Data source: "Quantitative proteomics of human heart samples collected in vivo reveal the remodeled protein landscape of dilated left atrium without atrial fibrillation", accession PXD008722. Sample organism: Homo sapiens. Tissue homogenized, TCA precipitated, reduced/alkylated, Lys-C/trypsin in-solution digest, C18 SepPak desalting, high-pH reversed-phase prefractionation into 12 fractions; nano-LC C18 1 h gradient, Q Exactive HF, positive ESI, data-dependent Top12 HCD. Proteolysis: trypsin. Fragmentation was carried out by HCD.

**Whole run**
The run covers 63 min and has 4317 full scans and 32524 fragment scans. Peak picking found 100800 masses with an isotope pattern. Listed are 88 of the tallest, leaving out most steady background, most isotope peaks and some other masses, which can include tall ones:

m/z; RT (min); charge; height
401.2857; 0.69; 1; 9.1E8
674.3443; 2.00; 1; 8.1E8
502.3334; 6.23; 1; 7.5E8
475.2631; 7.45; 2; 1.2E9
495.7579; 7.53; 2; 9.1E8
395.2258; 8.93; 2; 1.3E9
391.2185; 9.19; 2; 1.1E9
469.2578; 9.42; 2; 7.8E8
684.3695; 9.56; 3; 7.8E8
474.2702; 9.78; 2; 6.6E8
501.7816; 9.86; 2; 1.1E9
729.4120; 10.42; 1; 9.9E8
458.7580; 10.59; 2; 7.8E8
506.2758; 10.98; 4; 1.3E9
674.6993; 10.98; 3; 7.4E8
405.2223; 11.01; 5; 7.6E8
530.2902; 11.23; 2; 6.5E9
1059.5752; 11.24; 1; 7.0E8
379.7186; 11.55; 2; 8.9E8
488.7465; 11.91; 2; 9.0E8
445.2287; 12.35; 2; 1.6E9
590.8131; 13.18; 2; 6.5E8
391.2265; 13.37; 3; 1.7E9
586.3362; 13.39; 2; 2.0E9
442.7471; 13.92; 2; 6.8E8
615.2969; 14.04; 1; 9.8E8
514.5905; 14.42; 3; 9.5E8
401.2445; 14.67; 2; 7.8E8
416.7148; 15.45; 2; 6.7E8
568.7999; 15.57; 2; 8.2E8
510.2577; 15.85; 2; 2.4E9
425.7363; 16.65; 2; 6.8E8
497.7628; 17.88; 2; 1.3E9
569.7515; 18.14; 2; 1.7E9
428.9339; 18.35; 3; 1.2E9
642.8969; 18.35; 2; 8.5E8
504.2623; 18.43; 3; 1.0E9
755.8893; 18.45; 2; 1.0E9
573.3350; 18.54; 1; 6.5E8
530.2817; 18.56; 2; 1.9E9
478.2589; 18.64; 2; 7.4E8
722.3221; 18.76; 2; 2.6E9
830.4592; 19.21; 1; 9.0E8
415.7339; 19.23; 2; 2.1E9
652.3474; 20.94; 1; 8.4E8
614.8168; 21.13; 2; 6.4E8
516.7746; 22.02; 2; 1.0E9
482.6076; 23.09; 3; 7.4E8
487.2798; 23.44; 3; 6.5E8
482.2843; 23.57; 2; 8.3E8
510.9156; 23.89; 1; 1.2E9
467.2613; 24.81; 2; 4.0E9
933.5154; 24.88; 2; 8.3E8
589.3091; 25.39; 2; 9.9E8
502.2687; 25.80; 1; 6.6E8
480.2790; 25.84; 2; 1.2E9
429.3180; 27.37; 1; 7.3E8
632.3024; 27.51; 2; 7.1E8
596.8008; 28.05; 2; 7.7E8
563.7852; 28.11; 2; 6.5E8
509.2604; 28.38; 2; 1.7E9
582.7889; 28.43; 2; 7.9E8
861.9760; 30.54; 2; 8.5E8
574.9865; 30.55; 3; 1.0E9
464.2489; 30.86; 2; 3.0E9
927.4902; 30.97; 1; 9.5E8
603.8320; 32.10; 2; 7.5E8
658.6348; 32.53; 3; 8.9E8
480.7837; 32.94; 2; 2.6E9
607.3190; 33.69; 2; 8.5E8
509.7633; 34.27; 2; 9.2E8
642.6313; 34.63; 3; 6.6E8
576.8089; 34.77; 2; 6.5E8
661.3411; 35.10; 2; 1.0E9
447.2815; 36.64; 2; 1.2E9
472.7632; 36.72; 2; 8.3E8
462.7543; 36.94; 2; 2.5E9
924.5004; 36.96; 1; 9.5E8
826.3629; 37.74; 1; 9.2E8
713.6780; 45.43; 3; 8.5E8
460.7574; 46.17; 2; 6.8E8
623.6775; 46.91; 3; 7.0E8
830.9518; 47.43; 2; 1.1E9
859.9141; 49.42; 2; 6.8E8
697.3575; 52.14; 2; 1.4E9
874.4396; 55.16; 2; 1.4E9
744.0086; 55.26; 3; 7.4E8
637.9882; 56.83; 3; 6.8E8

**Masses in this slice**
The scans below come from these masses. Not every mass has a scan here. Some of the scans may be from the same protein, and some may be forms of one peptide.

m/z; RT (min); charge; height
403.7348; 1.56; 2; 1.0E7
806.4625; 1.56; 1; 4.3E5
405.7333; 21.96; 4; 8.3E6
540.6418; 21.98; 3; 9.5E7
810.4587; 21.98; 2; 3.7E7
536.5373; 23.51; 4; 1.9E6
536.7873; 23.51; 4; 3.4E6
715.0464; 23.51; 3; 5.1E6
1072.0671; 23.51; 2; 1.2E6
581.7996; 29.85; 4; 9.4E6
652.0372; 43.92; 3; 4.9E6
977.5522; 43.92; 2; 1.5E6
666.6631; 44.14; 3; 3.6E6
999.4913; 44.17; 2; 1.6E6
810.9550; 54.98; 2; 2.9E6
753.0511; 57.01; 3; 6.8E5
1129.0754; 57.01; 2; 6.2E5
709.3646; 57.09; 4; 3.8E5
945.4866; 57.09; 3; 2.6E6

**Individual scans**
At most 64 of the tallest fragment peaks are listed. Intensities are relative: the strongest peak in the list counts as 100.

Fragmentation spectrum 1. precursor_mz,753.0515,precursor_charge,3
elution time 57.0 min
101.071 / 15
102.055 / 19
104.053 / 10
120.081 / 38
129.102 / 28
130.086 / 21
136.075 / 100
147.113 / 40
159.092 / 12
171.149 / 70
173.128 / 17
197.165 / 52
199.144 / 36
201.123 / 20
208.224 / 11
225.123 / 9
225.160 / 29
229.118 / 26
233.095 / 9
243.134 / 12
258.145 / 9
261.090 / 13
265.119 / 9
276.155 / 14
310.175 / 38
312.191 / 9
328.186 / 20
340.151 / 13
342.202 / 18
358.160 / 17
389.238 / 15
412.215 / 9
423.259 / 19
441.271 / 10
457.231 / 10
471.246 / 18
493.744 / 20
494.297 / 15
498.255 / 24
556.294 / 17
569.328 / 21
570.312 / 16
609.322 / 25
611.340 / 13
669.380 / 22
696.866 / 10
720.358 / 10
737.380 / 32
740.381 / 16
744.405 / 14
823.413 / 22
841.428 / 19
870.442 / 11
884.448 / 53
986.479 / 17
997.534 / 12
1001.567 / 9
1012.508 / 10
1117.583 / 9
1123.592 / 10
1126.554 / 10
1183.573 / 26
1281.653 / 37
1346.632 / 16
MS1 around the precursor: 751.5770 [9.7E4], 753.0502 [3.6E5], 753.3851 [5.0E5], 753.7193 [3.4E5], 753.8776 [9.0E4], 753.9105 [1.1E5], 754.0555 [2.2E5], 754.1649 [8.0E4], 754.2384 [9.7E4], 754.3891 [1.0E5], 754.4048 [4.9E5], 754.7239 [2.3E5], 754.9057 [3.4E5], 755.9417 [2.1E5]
Candidate: VVELDLLEYGNQFQDALYK
Confidence in the match: confident
Ion assignments: 101.071 -> immonium Q | 102.055 -> immonium E | 120.081 -> immonium F | 129.102 -> y1-H2O | 130.086 -> y1-NH3 | 136.075 -> immonium Y | 147.113 -> y1 | 171.149 -> a2 | 199.144 -> b2 | 201.123 -> int(VE-CO) | 225.123 -> int(EL-H2O) | 229.118 -> int(VE) | 243.134 -> int(EL) | 310.175 -> y2 | 328.186 -> b3 | 340.151 -> int(ELD-H2O) | 342.202 -> int(VEL) | 358.160 -> int(ELD) | 423.259 -> y3 | 441.271 -> b4 | 457.231 -> int(VELD) | 471.246 -> int(ELDL) | 494.297 -> y4 | 556.294 -> b5 | 609.322 -> y5 | 669.380 -> b6 | 720.358 -> y6-NH3 | 737.380 -> y6 | 884.448 -> y7 | 1012.508 -> y8 | 1126.554 -> y9 | 1183.573 -> y10 | 1346.632 -> y11

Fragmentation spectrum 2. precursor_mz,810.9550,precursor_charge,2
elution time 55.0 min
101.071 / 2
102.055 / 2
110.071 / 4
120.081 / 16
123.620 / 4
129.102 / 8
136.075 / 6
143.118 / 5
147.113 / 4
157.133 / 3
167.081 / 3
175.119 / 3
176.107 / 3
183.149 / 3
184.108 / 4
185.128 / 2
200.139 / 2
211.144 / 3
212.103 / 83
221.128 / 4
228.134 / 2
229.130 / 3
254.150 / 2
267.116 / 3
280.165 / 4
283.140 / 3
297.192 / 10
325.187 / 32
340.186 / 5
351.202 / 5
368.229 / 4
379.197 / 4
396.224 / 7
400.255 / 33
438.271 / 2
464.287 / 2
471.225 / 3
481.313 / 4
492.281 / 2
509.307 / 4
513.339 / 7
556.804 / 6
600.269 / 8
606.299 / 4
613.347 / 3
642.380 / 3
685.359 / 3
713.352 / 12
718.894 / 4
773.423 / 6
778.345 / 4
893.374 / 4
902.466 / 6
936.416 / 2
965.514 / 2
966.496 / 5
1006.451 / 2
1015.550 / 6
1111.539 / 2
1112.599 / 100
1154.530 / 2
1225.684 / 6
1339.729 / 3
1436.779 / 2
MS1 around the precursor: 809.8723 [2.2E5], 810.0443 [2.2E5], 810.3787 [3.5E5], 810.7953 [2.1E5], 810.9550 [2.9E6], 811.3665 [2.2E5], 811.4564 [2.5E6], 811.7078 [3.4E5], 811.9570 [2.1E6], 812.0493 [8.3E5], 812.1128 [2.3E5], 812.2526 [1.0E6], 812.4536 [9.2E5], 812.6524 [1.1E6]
Candidate: LAPNIPLEMELPGVK
Confidence in the match: confident
Ion assignments: 102.055 -> immonium E | 129.102 -> y1-H2O | 147.113 -> y1 | 157.133 -> a2 | 183.149 -> int(IP-CO) | 184.108 -> int(PN-CO) | 185.128 -> b2 | 200.139 -> int(NI-CO) | 211.144 -> int(IP) | 212.103 -> int(PN) | 228.134 -> int(NI) | 254.150 -> int(PGV) | 283.140 -> int(APN) | 325.187 -> int(PNI) | 340.186 -> int(PLE) | 368.229 -> a4 | 379.197 -> b4-NH3 | 396.224 -> b4 | 400.255 -> y4 | 438.271 -> int(NIPL) | 471.225 -> int(PLEM) | 481.313 -> a5 | 492.281 -> b5-NH3 | 509.307 -> b5 | 513.339 -> y5 | 556.804 -> y10++ | 600.269 -> int(PLEME) | 613.347 -> y11++ | 642.380 -> y6 | 713.352 -> int(PLEMEL) | 718.894 -> y13++ | 773.423 -> y7 | 902.466 -> y8 | 1015.550 -> y9 | 1112.599 -> y10 | 1225.684 -> y11 | 1339.729 -> y12 | 1436.779 -> y13

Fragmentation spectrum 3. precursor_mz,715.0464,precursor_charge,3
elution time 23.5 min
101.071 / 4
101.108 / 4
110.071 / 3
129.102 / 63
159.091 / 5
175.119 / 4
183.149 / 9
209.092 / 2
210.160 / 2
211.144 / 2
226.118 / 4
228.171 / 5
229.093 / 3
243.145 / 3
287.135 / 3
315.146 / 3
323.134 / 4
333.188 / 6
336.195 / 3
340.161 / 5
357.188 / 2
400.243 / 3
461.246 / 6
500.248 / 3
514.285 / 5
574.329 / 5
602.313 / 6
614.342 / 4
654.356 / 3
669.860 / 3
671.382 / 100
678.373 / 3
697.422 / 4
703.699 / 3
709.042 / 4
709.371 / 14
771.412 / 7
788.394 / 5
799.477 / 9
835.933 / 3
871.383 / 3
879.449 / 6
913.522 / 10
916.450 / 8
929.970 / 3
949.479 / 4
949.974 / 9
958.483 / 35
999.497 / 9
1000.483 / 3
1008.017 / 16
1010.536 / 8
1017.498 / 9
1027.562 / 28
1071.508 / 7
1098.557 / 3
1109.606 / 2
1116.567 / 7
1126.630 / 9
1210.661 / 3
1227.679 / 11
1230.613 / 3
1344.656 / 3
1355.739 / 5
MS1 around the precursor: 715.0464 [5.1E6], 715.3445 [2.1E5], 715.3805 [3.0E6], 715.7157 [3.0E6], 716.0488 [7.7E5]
Candidate: KVGTSEWQTVNNKPIQGTR
Confidence in the match: confident
Ion assignments: 101.071 -> immonium Q | 101.108 -> a1 | 159.091 -> immonium W | 175.119 -> y1 | 210.160 -> b2-H2O | 211.144 -> b2-NH3 | 228.171 -> b2 | 229.093 -> int(NN) | 243.145 -> int(NK) | 287.135 -> int(QGT) | 315.146 -> int(WQ) | 333.188 -> y3 | 336.195 -> y6++ | 357.188 -> int(NNK) | 400.243 -> y7++ | 461.246 -> y4 | 500.248 -> b9-H2O++ | 514.285 -> y9++ | 574.329 -> y5 | 602.313 -> b6 | 614.342 -> y11++ | 654.356 -> y6-NH3 | 669.860 -> y12-NH3++ | 671.382 -> y6 | 678.373 -> y12++ | 709.042 -> parent-H2O+++ | 709.371 -> parent-NH3+++ | 771.412 -> y13++ | 788.394 -> b7 | 799.477 -> y7 | 835.933 -> y14++ | 879.449 -> y15++ | 913.522 -> y8 | 916.450 -> b8 | 929.970 -> y16++ | 949.479 -> y17-H2O++ | 949.974 -> y17-NH3++ | 958.483 -> y17++ | 999.497 -> b9-H2O | 1008.017 -> y18++ | 1010.536 -> y9-NH3 | 1017.498 -> b9 | 1027.562 -> y9 | 1098.557 -> b10-H2O | 1109.606 -> y10-NH3 | 1116.567 -> b10 | 1126.630 -> y10 | 1210.661 -> y11-NH3 | 1227.679 -> y11 | 1230.613 -> b11 | 1344.656 -> b12 | 1355.739 -> y12

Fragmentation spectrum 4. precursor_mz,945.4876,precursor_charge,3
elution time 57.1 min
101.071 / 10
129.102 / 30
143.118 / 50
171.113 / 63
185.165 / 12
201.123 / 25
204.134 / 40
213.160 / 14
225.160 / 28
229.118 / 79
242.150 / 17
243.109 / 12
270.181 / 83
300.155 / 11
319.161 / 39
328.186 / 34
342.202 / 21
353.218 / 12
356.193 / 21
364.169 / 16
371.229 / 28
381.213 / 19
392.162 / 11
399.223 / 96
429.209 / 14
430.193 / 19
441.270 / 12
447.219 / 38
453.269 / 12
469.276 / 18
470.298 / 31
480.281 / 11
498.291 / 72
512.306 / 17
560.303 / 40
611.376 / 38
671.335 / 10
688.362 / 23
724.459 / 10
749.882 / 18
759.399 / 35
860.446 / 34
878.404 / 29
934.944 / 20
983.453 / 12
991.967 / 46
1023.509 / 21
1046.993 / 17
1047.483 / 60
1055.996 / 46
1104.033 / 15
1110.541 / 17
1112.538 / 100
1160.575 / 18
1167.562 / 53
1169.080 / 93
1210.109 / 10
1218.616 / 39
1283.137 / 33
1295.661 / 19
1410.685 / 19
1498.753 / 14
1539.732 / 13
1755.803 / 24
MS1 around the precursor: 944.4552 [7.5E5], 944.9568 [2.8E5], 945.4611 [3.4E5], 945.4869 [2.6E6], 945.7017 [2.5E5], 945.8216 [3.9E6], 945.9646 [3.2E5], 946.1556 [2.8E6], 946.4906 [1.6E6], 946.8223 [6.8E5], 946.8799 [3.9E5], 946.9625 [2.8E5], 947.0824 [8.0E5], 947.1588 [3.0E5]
Candidate: GLVEVIIQNLSEEDKGSYTAQLQDGK
Confidence in the match: confident
Ion assignments: 101.071 -> immonium Q | 129.102 -> y1-H2O | 143.118 -> a2 | 171.113 -> b2 | 185.165 -> int(LV-CO) | 201.123 -> int(LS) | 204.134 -> y2 | 213.160 -> int(LV) | 229.118 -> int(VE) | 242.150 -> int(IQ) | 243.109 -> int(QN) | 270.181 -> b3 | 319.161 -> y3 | 328.186 -> int(VEV) | 342.202 -> int(LVE) | 356.193 -> int(IQN) | 371.229 -> a4 | 381.213 -> b4-H2O | 399.223 -> b4 | 429.209 -> y4-H2O | 430.193 -> y4-NH3 | 441.270 -> int(LVEV) | 447.219 -> y4 | 469.276 -> int(IIQN) | 470.298 -> a5 | 480.281 -> b5-H2O | 498.291 -> b5 | 560.303 -> y5 | 611.376 -> b6 | 671.335 -> y6-NH3 | 688.362 -> y6 | 724.459 -> b7 | 759.399 -> y7 | 860.446 -> y8 | 878.404 -> y16++ | 934.944 -> y17++ | 983.453 -> y18-NH3++ | 991.967 -> y18++ | 1023.509 -> y9 | 1046.993 -> y19-H2O++ | 1047.483 -> y19-NH3++ | 1055.996 -> y19++ | 1104.033 -> y20-NH3++ | 1110.541 -> y10 | 1112.538 -> y20++ | 1160.575 -> y21-NH3++ | 1167.562 -> y11 | 1169.080 -> y21++ | 1210.109 -> y22-NH3++ | 1218.616 -> y22++ | 1283.137 -> y23++ | 1295.661 -> y12 | 1410.685 -> y13 | 1539.732 -> y14 | 1755.803 -> y16

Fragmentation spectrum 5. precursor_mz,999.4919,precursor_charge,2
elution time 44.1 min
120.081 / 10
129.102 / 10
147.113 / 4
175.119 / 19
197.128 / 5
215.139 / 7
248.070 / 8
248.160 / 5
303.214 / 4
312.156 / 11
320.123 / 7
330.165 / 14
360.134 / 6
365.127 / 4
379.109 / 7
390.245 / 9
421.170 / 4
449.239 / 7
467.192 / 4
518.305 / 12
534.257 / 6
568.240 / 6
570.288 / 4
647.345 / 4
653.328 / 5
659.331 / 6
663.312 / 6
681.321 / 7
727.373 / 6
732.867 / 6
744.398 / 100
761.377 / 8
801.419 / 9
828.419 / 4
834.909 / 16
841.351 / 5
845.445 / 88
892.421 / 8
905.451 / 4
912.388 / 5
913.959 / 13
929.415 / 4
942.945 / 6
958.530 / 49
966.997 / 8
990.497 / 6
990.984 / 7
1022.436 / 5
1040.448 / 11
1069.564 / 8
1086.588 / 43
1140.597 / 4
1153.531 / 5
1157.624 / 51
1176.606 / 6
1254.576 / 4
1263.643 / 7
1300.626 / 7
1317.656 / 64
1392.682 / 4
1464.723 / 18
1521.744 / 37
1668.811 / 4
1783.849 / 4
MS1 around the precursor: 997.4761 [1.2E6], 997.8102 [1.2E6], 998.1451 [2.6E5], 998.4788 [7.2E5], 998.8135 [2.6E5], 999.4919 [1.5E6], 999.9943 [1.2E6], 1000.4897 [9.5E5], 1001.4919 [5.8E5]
Candidate: LTDFGFC(cam)AQITPEQSKR
Confidence in the match: confident
Ion assignments: 120.081 -> immonium F | 175.119 -> y1 | 197.128 -> b2-H2O | 215.139 -> b2 | 303.214 -> y2 | 312.156 -> b3-H2O | 320.123 -> int(DFG) | 330.165 -> b3 | 360.134 -> int(C(cam)AQ) | 365.127 -> int(GFC(cam)) | 390.245 -> y3 | 421.170 -> int(TDFG) | 467.192 -> int(DFGF) | 518.305 -> y4 | 534.257 -> b5 | 570.288 -> int(PEQSK) | 647.345 -> y5 | 653.328 -> a6 | 659.331 -> y11++ | 663.312 -> b6-H2O | 681.321 -> b6 | 727.373 -> y6-NH3 | 732.867 -> y12++ | 744.398 -> y6 | 761.377 -> y13++ | 828.419 -> y7-NH3 | 834.909 -> y14++ | 841.351 -> b7 | 845.445 -> y7 | 892.421 -> y15++ | 912.388 -> b8 | 942.945 -> y16++ | 958.530 -> y8 | 990.984 -> parent-NH3++ | 1022.436 -> b9-H2O | 1040.448 -> b9 | 1069.564 -> y9-NH3 | 1086.588 -> y9 | 1140.597 -> y10-NH3 | 1153.531 -> b10 | 1157.624 -> y10 | 1254.576 -> b11 | 1300.626 -> y11-NH3 | 1317.656 -> y11 | 1464.723 -> y12 | 1521.744 -> y13 | 1668.811 -> y14 | 1783.849 -> y15

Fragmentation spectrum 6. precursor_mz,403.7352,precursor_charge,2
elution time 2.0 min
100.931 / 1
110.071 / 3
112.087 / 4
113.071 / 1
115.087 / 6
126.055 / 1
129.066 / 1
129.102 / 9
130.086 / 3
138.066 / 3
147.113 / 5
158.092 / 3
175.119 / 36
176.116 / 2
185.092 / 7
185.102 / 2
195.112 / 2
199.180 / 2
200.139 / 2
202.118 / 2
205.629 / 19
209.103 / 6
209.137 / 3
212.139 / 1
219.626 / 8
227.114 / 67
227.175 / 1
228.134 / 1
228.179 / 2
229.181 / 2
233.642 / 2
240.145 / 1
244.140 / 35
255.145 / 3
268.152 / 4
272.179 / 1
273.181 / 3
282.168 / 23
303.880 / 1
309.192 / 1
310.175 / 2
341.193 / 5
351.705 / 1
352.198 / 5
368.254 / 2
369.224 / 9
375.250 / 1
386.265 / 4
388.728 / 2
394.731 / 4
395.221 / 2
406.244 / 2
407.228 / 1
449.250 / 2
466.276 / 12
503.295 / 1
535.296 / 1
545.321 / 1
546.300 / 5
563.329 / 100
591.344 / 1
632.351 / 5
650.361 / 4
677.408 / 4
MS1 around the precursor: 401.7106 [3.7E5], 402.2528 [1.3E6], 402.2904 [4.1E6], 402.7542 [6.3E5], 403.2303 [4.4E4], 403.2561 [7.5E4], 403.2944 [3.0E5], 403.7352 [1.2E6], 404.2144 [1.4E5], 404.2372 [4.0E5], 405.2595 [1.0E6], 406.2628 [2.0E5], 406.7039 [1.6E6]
Candidate: SPRPPPR
Confidence in the match: fairly confident
Ion assignments: 112.087 -> immonium R-NH3 | 158.092 -> y1-NH3 | 175.119 -> y1 | 185.092 -> b2 | 219.626 -> b4++ | 233.642 -> y4++ | 255.145 -> y2-NH3 | 268.152 -> b5++ | 341.193 -> b3 | 351.705 -> y6-NH3++ | 352.198 -> y3-NH3 | 369.224 -> y3 | 394.731 -> parent-H2O++ | 395.221 -> parent-NH3++ | 449.250 -> y4-NH3 | 466.276 -> y4 | 535.296 -> b5 | 545.321 -> int(PRPPP) | 632.351 -> b6

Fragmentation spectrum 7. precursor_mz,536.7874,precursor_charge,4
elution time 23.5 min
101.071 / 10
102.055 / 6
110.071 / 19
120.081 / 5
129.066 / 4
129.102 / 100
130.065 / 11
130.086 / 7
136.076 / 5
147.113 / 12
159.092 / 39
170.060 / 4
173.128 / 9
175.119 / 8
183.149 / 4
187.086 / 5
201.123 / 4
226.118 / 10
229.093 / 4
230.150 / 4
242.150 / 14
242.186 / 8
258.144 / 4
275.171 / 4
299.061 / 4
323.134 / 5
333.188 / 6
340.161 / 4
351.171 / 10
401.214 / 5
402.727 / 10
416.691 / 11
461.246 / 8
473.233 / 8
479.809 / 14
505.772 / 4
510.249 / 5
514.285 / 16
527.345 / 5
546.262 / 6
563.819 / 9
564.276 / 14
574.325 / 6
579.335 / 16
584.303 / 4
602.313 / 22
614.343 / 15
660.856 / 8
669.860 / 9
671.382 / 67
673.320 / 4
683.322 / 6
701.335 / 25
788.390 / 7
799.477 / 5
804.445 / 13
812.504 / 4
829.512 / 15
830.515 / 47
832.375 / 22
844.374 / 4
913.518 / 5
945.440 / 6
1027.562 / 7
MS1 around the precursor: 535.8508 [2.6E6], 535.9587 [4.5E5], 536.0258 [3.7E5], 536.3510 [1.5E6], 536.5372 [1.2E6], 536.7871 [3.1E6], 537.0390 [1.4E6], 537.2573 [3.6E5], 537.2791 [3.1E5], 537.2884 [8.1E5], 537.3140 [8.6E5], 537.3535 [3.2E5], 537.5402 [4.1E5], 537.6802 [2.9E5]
Candidate: KVGTSEWQTVNNKPIQGTR picked at isotope +1
Confidence in the match: confident
Ion assignments: 101.071 -> immonium Q | 102.055 -> immonium E | 159.092 -> immonium W | 175.119 -> y1 | 258.144 -> int(VGT) | 333.188 -> y3 | 461.246 -> y4 | 505.772 -> y9-NH3++ | 514.285 -> y9++ | 563.819 -> y10++ | 574.325 -> y5 | 584.303 -> b6-H2O | 602.313 -> b6 | 614.343 -> y11++ | 669.860 -> y12-NH3++ | 671.382 -> y6 | 788.390 -> b7 | 799.477 -> y7 | 913.518 -> y8 | 1027.562 -> y9

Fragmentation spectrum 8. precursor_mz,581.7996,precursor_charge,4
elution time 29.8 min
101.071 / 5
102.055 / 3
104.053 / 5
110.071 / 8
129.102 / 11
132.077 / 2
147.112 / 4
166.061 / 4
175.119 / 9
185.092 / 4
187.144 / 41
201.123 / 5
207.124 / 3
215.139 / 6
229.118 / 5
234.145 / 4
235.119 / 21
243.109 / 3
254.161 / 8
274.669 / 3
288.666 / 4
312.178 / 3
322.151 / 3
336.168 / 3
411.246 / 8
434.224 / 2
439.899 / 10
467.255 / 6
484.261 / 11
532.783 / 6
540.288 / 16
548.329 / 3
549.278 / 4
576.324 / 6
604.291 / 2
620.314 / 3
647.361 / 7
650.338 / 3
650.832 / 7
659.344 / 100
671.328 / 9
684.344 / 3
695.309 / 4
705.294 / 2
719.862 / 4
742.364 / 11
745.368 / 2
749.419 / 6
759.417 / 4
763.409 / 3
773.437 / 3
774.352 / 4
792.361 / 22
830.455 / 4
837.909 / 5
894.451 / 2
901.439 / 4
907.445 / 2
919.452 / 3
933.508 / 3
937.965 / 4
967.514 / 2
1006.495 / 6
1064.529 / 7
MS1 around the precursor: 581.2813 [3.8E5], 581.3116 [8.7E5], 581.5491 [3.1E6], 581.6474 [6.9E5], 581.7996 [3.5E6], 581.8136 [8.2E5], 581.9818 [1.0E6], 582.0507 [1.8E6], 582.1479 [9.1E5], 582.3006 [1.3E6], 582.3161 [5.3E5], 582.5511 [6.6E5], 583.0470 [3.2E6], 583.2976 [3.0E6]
Candidate: TLPHSLGGAGDPRPPQAMEVHR picked at isotope +1
Confidence in the match: confident
Ion assignments: 101.071 -> immonium Q | 102.055 -> immonium E | 104.053 -> immonium M | 110.071 -> immonium H | 175.119 -> y1 | 187.144 -> a2 | 201.123 -> int(SL) | 207.124 -> int(PH-CO) | 215.139 -> b2 | 229.118 -> int(EV) | 235.119 -> int(PH) | 243.109 -> int(GGAG) | 254.161 -> int(PR) | 312.178 -> y2 | 322.151 -> int(PHS) | 336.168 -> y5++ | 411.246 -> y3 | 439.899 -> y11+++ | 540.288 -> y4 | 549.278 -> int(PHSLGG) | 576.324 -> int(PRPPQ) | 647.361 -> int(PRPPQA) | 650.338 -> y11-H2O++ | 650.832 -> y11-NH3++ | 659.344 -> y11++ | 671.328 -> y5 | 742.364 -> y6 | 745.368 -> y13++ | 763.409 -> b8 | 837.909 -> y16++ | 894.451 -> y17++ | 937.965 -> y18++ | 1006.495 -> b11 | 1064.529 -> y9

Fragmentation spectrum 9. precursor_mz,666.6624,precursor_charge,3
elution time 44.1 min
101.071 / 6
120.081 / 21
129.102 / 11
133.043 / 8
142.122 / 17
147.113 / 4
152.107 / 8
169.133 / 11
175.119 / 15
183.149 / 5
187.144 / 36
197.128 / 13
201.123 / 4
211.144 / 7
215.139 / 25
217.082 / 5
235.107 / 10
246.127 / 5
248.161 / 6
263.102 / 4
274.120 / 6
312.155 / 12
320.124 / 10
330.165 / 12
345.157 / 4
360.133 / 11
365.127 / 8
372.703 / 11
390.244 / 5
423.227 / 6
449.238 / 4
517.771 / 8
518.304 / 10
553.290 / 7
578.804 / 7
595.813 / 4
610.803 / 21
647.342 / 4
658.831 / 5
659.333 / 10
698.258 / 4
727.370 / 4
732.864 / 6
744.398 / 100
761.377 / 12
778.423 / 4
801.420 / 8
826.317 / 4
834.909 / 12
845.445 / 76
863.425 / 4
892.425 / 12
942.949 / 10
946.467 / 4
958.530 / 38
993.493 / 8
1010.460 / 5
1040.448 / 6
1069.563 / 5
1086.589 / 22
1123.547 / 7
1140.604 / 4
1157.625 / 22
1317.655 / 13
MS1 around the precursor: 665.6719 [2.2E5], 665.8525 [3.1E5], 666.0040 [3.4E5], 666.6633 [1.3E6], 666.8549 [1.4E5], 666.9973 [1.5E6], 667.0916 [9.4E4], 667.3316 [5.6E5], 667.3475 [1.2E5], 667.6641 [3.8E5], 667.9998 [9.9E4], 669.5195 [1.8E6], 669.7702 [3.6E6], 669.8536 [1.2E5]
Same neutral mass as scan 5, at another charge and at about the same time. Recurring here: that scan's y10, y11, y11++, y12++, y13++, y14++, y15++ and y16++.
Candidate: LTDFGFC(cam)AQITPEQSKR
Confidence in the match: confident
Ion assignments: 101.071 -> immonium Q | 120.081 -> immonium F | 133.043 -> immonium C(cam) | 175.119 -> y1 | 187.144 -> a2 | 197.128 -> b2-H2O | 215.139 -> b2 | 217.082 -> int(TD) | 235.107 -> int(DF-CO) | 263.102 -> int(DF) | 312.155 -> b3-H2O | 320.124 -> int(DFG) | 330.165 -> b3 | 360.133 -> int(C(cam)AQ) | 365.127 -> int(GFC(cam)) | 372.703 -> y6++ | 390.244 -> y3 | 423.227 -> y7++ | 518.304 -> y4 | 647.342 -> y5 | 659.333 -> y11++ | 727.370 -> y6-NH3 | 732.864 -> y12++ | 744.398 -> y6 | 761.377 -> y13++ | 834.909 -> y14++ | 845.445 -> y7 | 892.425 -> y15++ | 942.949 -> y16++ | 958.530 -> y8 | 1040.448 -> b9 | 1069.563 -> y9-NH3 | 1086.589 -> y9 | 1140.604 -> y10-NH3 | 1157.625 -> y10 | 1317.655 -> y11

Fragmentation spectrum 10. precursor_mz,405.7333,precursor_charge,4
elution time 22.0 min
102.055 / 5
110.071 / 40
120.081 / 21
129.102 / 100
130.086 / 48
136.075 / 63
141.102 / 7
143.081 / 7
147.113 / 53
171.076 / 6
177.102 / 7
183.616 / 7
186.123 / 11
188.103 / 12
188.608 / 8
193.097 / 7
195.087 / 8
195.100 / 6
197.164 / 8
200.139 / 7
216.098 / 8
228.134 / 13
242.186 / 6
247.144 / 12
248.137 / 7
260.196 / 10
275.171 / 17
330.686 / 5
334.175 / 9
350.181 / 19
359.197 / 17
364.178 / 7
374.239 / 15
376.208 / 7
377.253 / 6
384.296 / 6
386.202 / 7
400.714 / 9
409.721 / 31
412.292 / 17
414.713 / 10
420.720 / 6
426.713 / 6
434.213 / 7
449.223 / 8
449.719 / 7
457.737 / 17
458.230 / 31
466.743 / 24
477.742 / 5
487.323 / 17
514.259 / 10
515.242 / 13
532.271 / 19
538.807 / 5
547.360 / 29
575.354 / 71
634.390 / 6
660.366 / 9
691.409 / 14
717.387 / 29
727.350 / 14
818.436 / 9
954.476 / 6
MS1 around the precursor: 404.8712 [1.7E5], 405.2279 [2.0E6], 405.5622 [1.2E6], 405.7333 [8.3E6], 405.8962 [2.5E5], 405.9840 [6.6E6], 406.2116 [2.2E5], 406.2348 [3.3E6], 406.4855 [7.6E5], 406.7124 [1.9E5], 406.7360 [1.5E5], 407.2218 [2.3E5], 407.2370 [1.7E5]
Candidate: KILGYINTGKQEGAK
Confidence in the match: confident
Ion assignments: 102.055 -> immonium E | 129.102 -> y1-H2O | 130.086 -> y1-NH3 | 136.075 -> immonium Y | 147.113 -> y1 | 186.123 -> int(GK) | 188.103 -> int(NT-CO) | 200.139 -> y2-H2O | 216.098 -> int(NT) | 228.134 -> int(IN) | 242.186 -> b2 | 275.171 -> y3 | 330.686 -> y6++ | 334.175 -> int(LGY) | 359.197 -> y7++ | 384.296 -> a4 | 386.202 -> y4-H2O | 400.714 -> y8-H2O++ | 409.721 -> y8++ | 412.292 -> b4 | 457.737 -> y9-H2O++ | 458.230 -> y9-NH3++ | 466.743 -> y9++ | 514.259 -> y5-H2O | 515.242 -> y5-NH3 | 532.271 -> y5 | 547.360 -> a5 | 575.354 -> b5 | 660.366 -> y6 | 717.387 -> y7 | 818.436 -> y8

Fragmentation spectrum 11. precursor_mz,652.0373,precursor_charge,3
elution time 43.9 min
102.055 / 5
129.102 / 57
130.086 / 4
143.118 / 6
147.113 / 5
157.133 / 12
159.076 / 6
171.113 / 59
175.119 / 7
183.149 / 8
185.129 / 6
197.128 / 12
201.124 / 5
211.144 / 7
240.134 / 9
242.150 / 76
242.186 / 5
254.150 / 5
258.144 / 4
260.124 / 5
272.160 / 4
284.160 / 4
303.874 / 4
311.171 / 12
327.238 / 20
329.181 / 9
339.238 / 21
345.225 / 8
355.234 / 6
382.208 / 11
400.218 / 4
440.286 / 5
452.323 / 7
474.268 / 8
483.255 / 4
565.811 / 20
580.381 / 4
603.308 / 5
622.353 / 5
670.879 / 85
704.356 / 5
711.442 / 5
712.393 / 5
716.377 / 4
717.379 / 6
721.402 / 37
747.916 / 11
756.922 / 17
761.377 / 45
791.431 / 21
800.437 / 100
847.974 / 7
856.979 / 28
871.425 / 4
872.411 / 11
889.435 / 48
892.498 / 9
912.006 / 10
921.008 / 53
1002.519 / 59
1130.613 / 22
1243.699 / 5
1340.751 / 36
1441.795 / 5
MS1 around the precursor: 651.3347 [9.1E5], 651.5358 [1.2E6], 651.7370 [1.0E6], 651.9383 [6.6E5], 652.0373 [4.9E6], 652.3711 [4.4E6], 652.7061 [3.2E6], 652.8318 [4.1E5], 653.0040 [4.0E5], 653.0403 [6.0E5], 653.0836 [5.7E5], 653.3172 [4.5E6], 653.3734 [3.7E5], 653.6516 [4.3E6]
Candidate: IGALSATPLKIQGTEEGIR
Confidence in the match: confident
Ion assignments: 102.055 -> immonium E | 143.118 -> a2 | 157.133 -> int(AL-CO) | 159.076 -> int(SA) | 171.113 -> b2 | 175.119 -> y1 | 183.149 -> int(PL-CO) | 185.129 -> int(AL) | 201.124 -> int(LS) | 211.144 -> int(PL) | 242.150 -> b3 | 242.186 -> int(LK) | 254.150 -> int(ALS-H2O) | 260.124 -> int(SAT) | 272.160 -> int(ALS) | 327.238 -> a4 | 329.181 -> int(GALS) | 339.238 -> int(PLK) | 345.225 -> y3 | 355.234 -> b4 | 400.218 -> int(IQGT) | 440.286 -> int(TPLK) | 452.323 -> int(PLKI) | 474.268 -> y4 | 565.811 -> y10++ | 580.381 -> int(PLKIQ) | 603.308 -> y5 | 622.353 -> y11++ | 670.879 -> y12++ | 704.356 -> y6 | 712.393 -> y13-H2O++ | 721.402 -> y13++ | 747.916 -> y14-H2O++ | 756.922 -> y14++ | 761.377 -> y7 | 791.431 -> y15-H2O++ | 800.437 -> y15++ | 847.974 -> y16-H2O++ | 856.979 -> y16++ | 871.425 -> y8-H2O | 872.411 -> y8-NH3 | 889.435 -> y8 | 892.498 -> y17++ | 912.006 -> y18-H2O++ | 921.008 -> y18++ | 1002.519 -> y9 | 1130.613 -> y10 | 1243.699 -> y11 | 1340.751 -> y12 | 1441.795 -> y13

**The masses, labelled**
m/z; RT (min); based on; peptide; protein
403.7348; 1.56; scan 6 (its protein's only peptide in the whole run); SPRPPPR; KCNK12 (or a close relative) (rests on one peptide)
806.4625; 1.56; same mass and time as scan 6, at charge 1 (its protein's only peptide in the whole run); SPRPPPR; KCNK12 (or a close relative) (rests on one peptide)
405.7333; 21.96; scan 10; KILGYINTGKQEGAK; ALDH2
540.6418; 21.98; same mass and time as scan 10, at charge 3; KILGYINTGKQEGAK; ALDH2
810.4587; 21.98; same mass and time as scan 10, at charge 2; KILGYINTGKQEGAK; ALDH2
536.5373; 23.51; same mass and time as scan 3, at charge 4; KVGTSEWQTVNNKPIQGTR; MYOM3
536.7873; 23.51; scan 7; KVGTSEWQTVNNKPIQGTR picked at isotope +1; MYOM3
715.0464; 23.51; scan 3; KVGTSEWQTVNNKPIQGTR; MYOM3
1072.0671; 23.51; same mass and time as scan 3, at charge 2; KVGTSEWQTVNNKPIQGTR; MYOM3
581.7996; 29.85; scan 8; TLPHSLGGAGDPRPPQAMEVHR picked at isotope +1; MYOM3
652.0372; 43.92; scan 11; IGALSATPLKIQGTEEGIR; MYOM3
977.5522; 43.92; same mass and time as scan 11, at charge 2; IGALSATPLKIQGTEEGIR; MYOM3
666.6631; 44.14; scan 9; LTDFGFC(cam)AQITPEQSKR; PAK2 (or a close relative)
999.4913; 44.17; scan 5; LTDFGFC(cam)AQITPEQSKR; PAK2 (or a close relative)
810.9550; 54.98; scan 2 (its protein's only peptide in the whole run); LAPNIPLEMELPGVK; PDLIM3 (rests on one peptide)
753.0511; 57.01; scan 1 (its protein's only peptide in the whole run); VVELDLLEYGNQFQDALYK; GLRX2 (rests on one peptide)
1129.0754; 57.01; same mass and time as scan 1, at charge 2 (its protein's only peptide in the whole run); VVELDLLEYGNQFQDALYK; GLRX2 (rests on one peptide)
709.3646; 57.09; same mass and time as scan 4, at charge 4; GLVEVIIQNLSEEDKGSYTAQLQDGK; MYOM3
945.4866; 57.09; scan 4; GLVEVIIQNLSEEDKGSYTAQLQDGK; MYOM3

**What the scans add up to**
- Scans 3, 4, 7, 8 and 11: 4 peptides of Myomesin-3 (MYOM3, Q5VTT5). These scans cover residues 2-23, 639-657, 1061-1086 and 1219-1237 of its 1437 residues.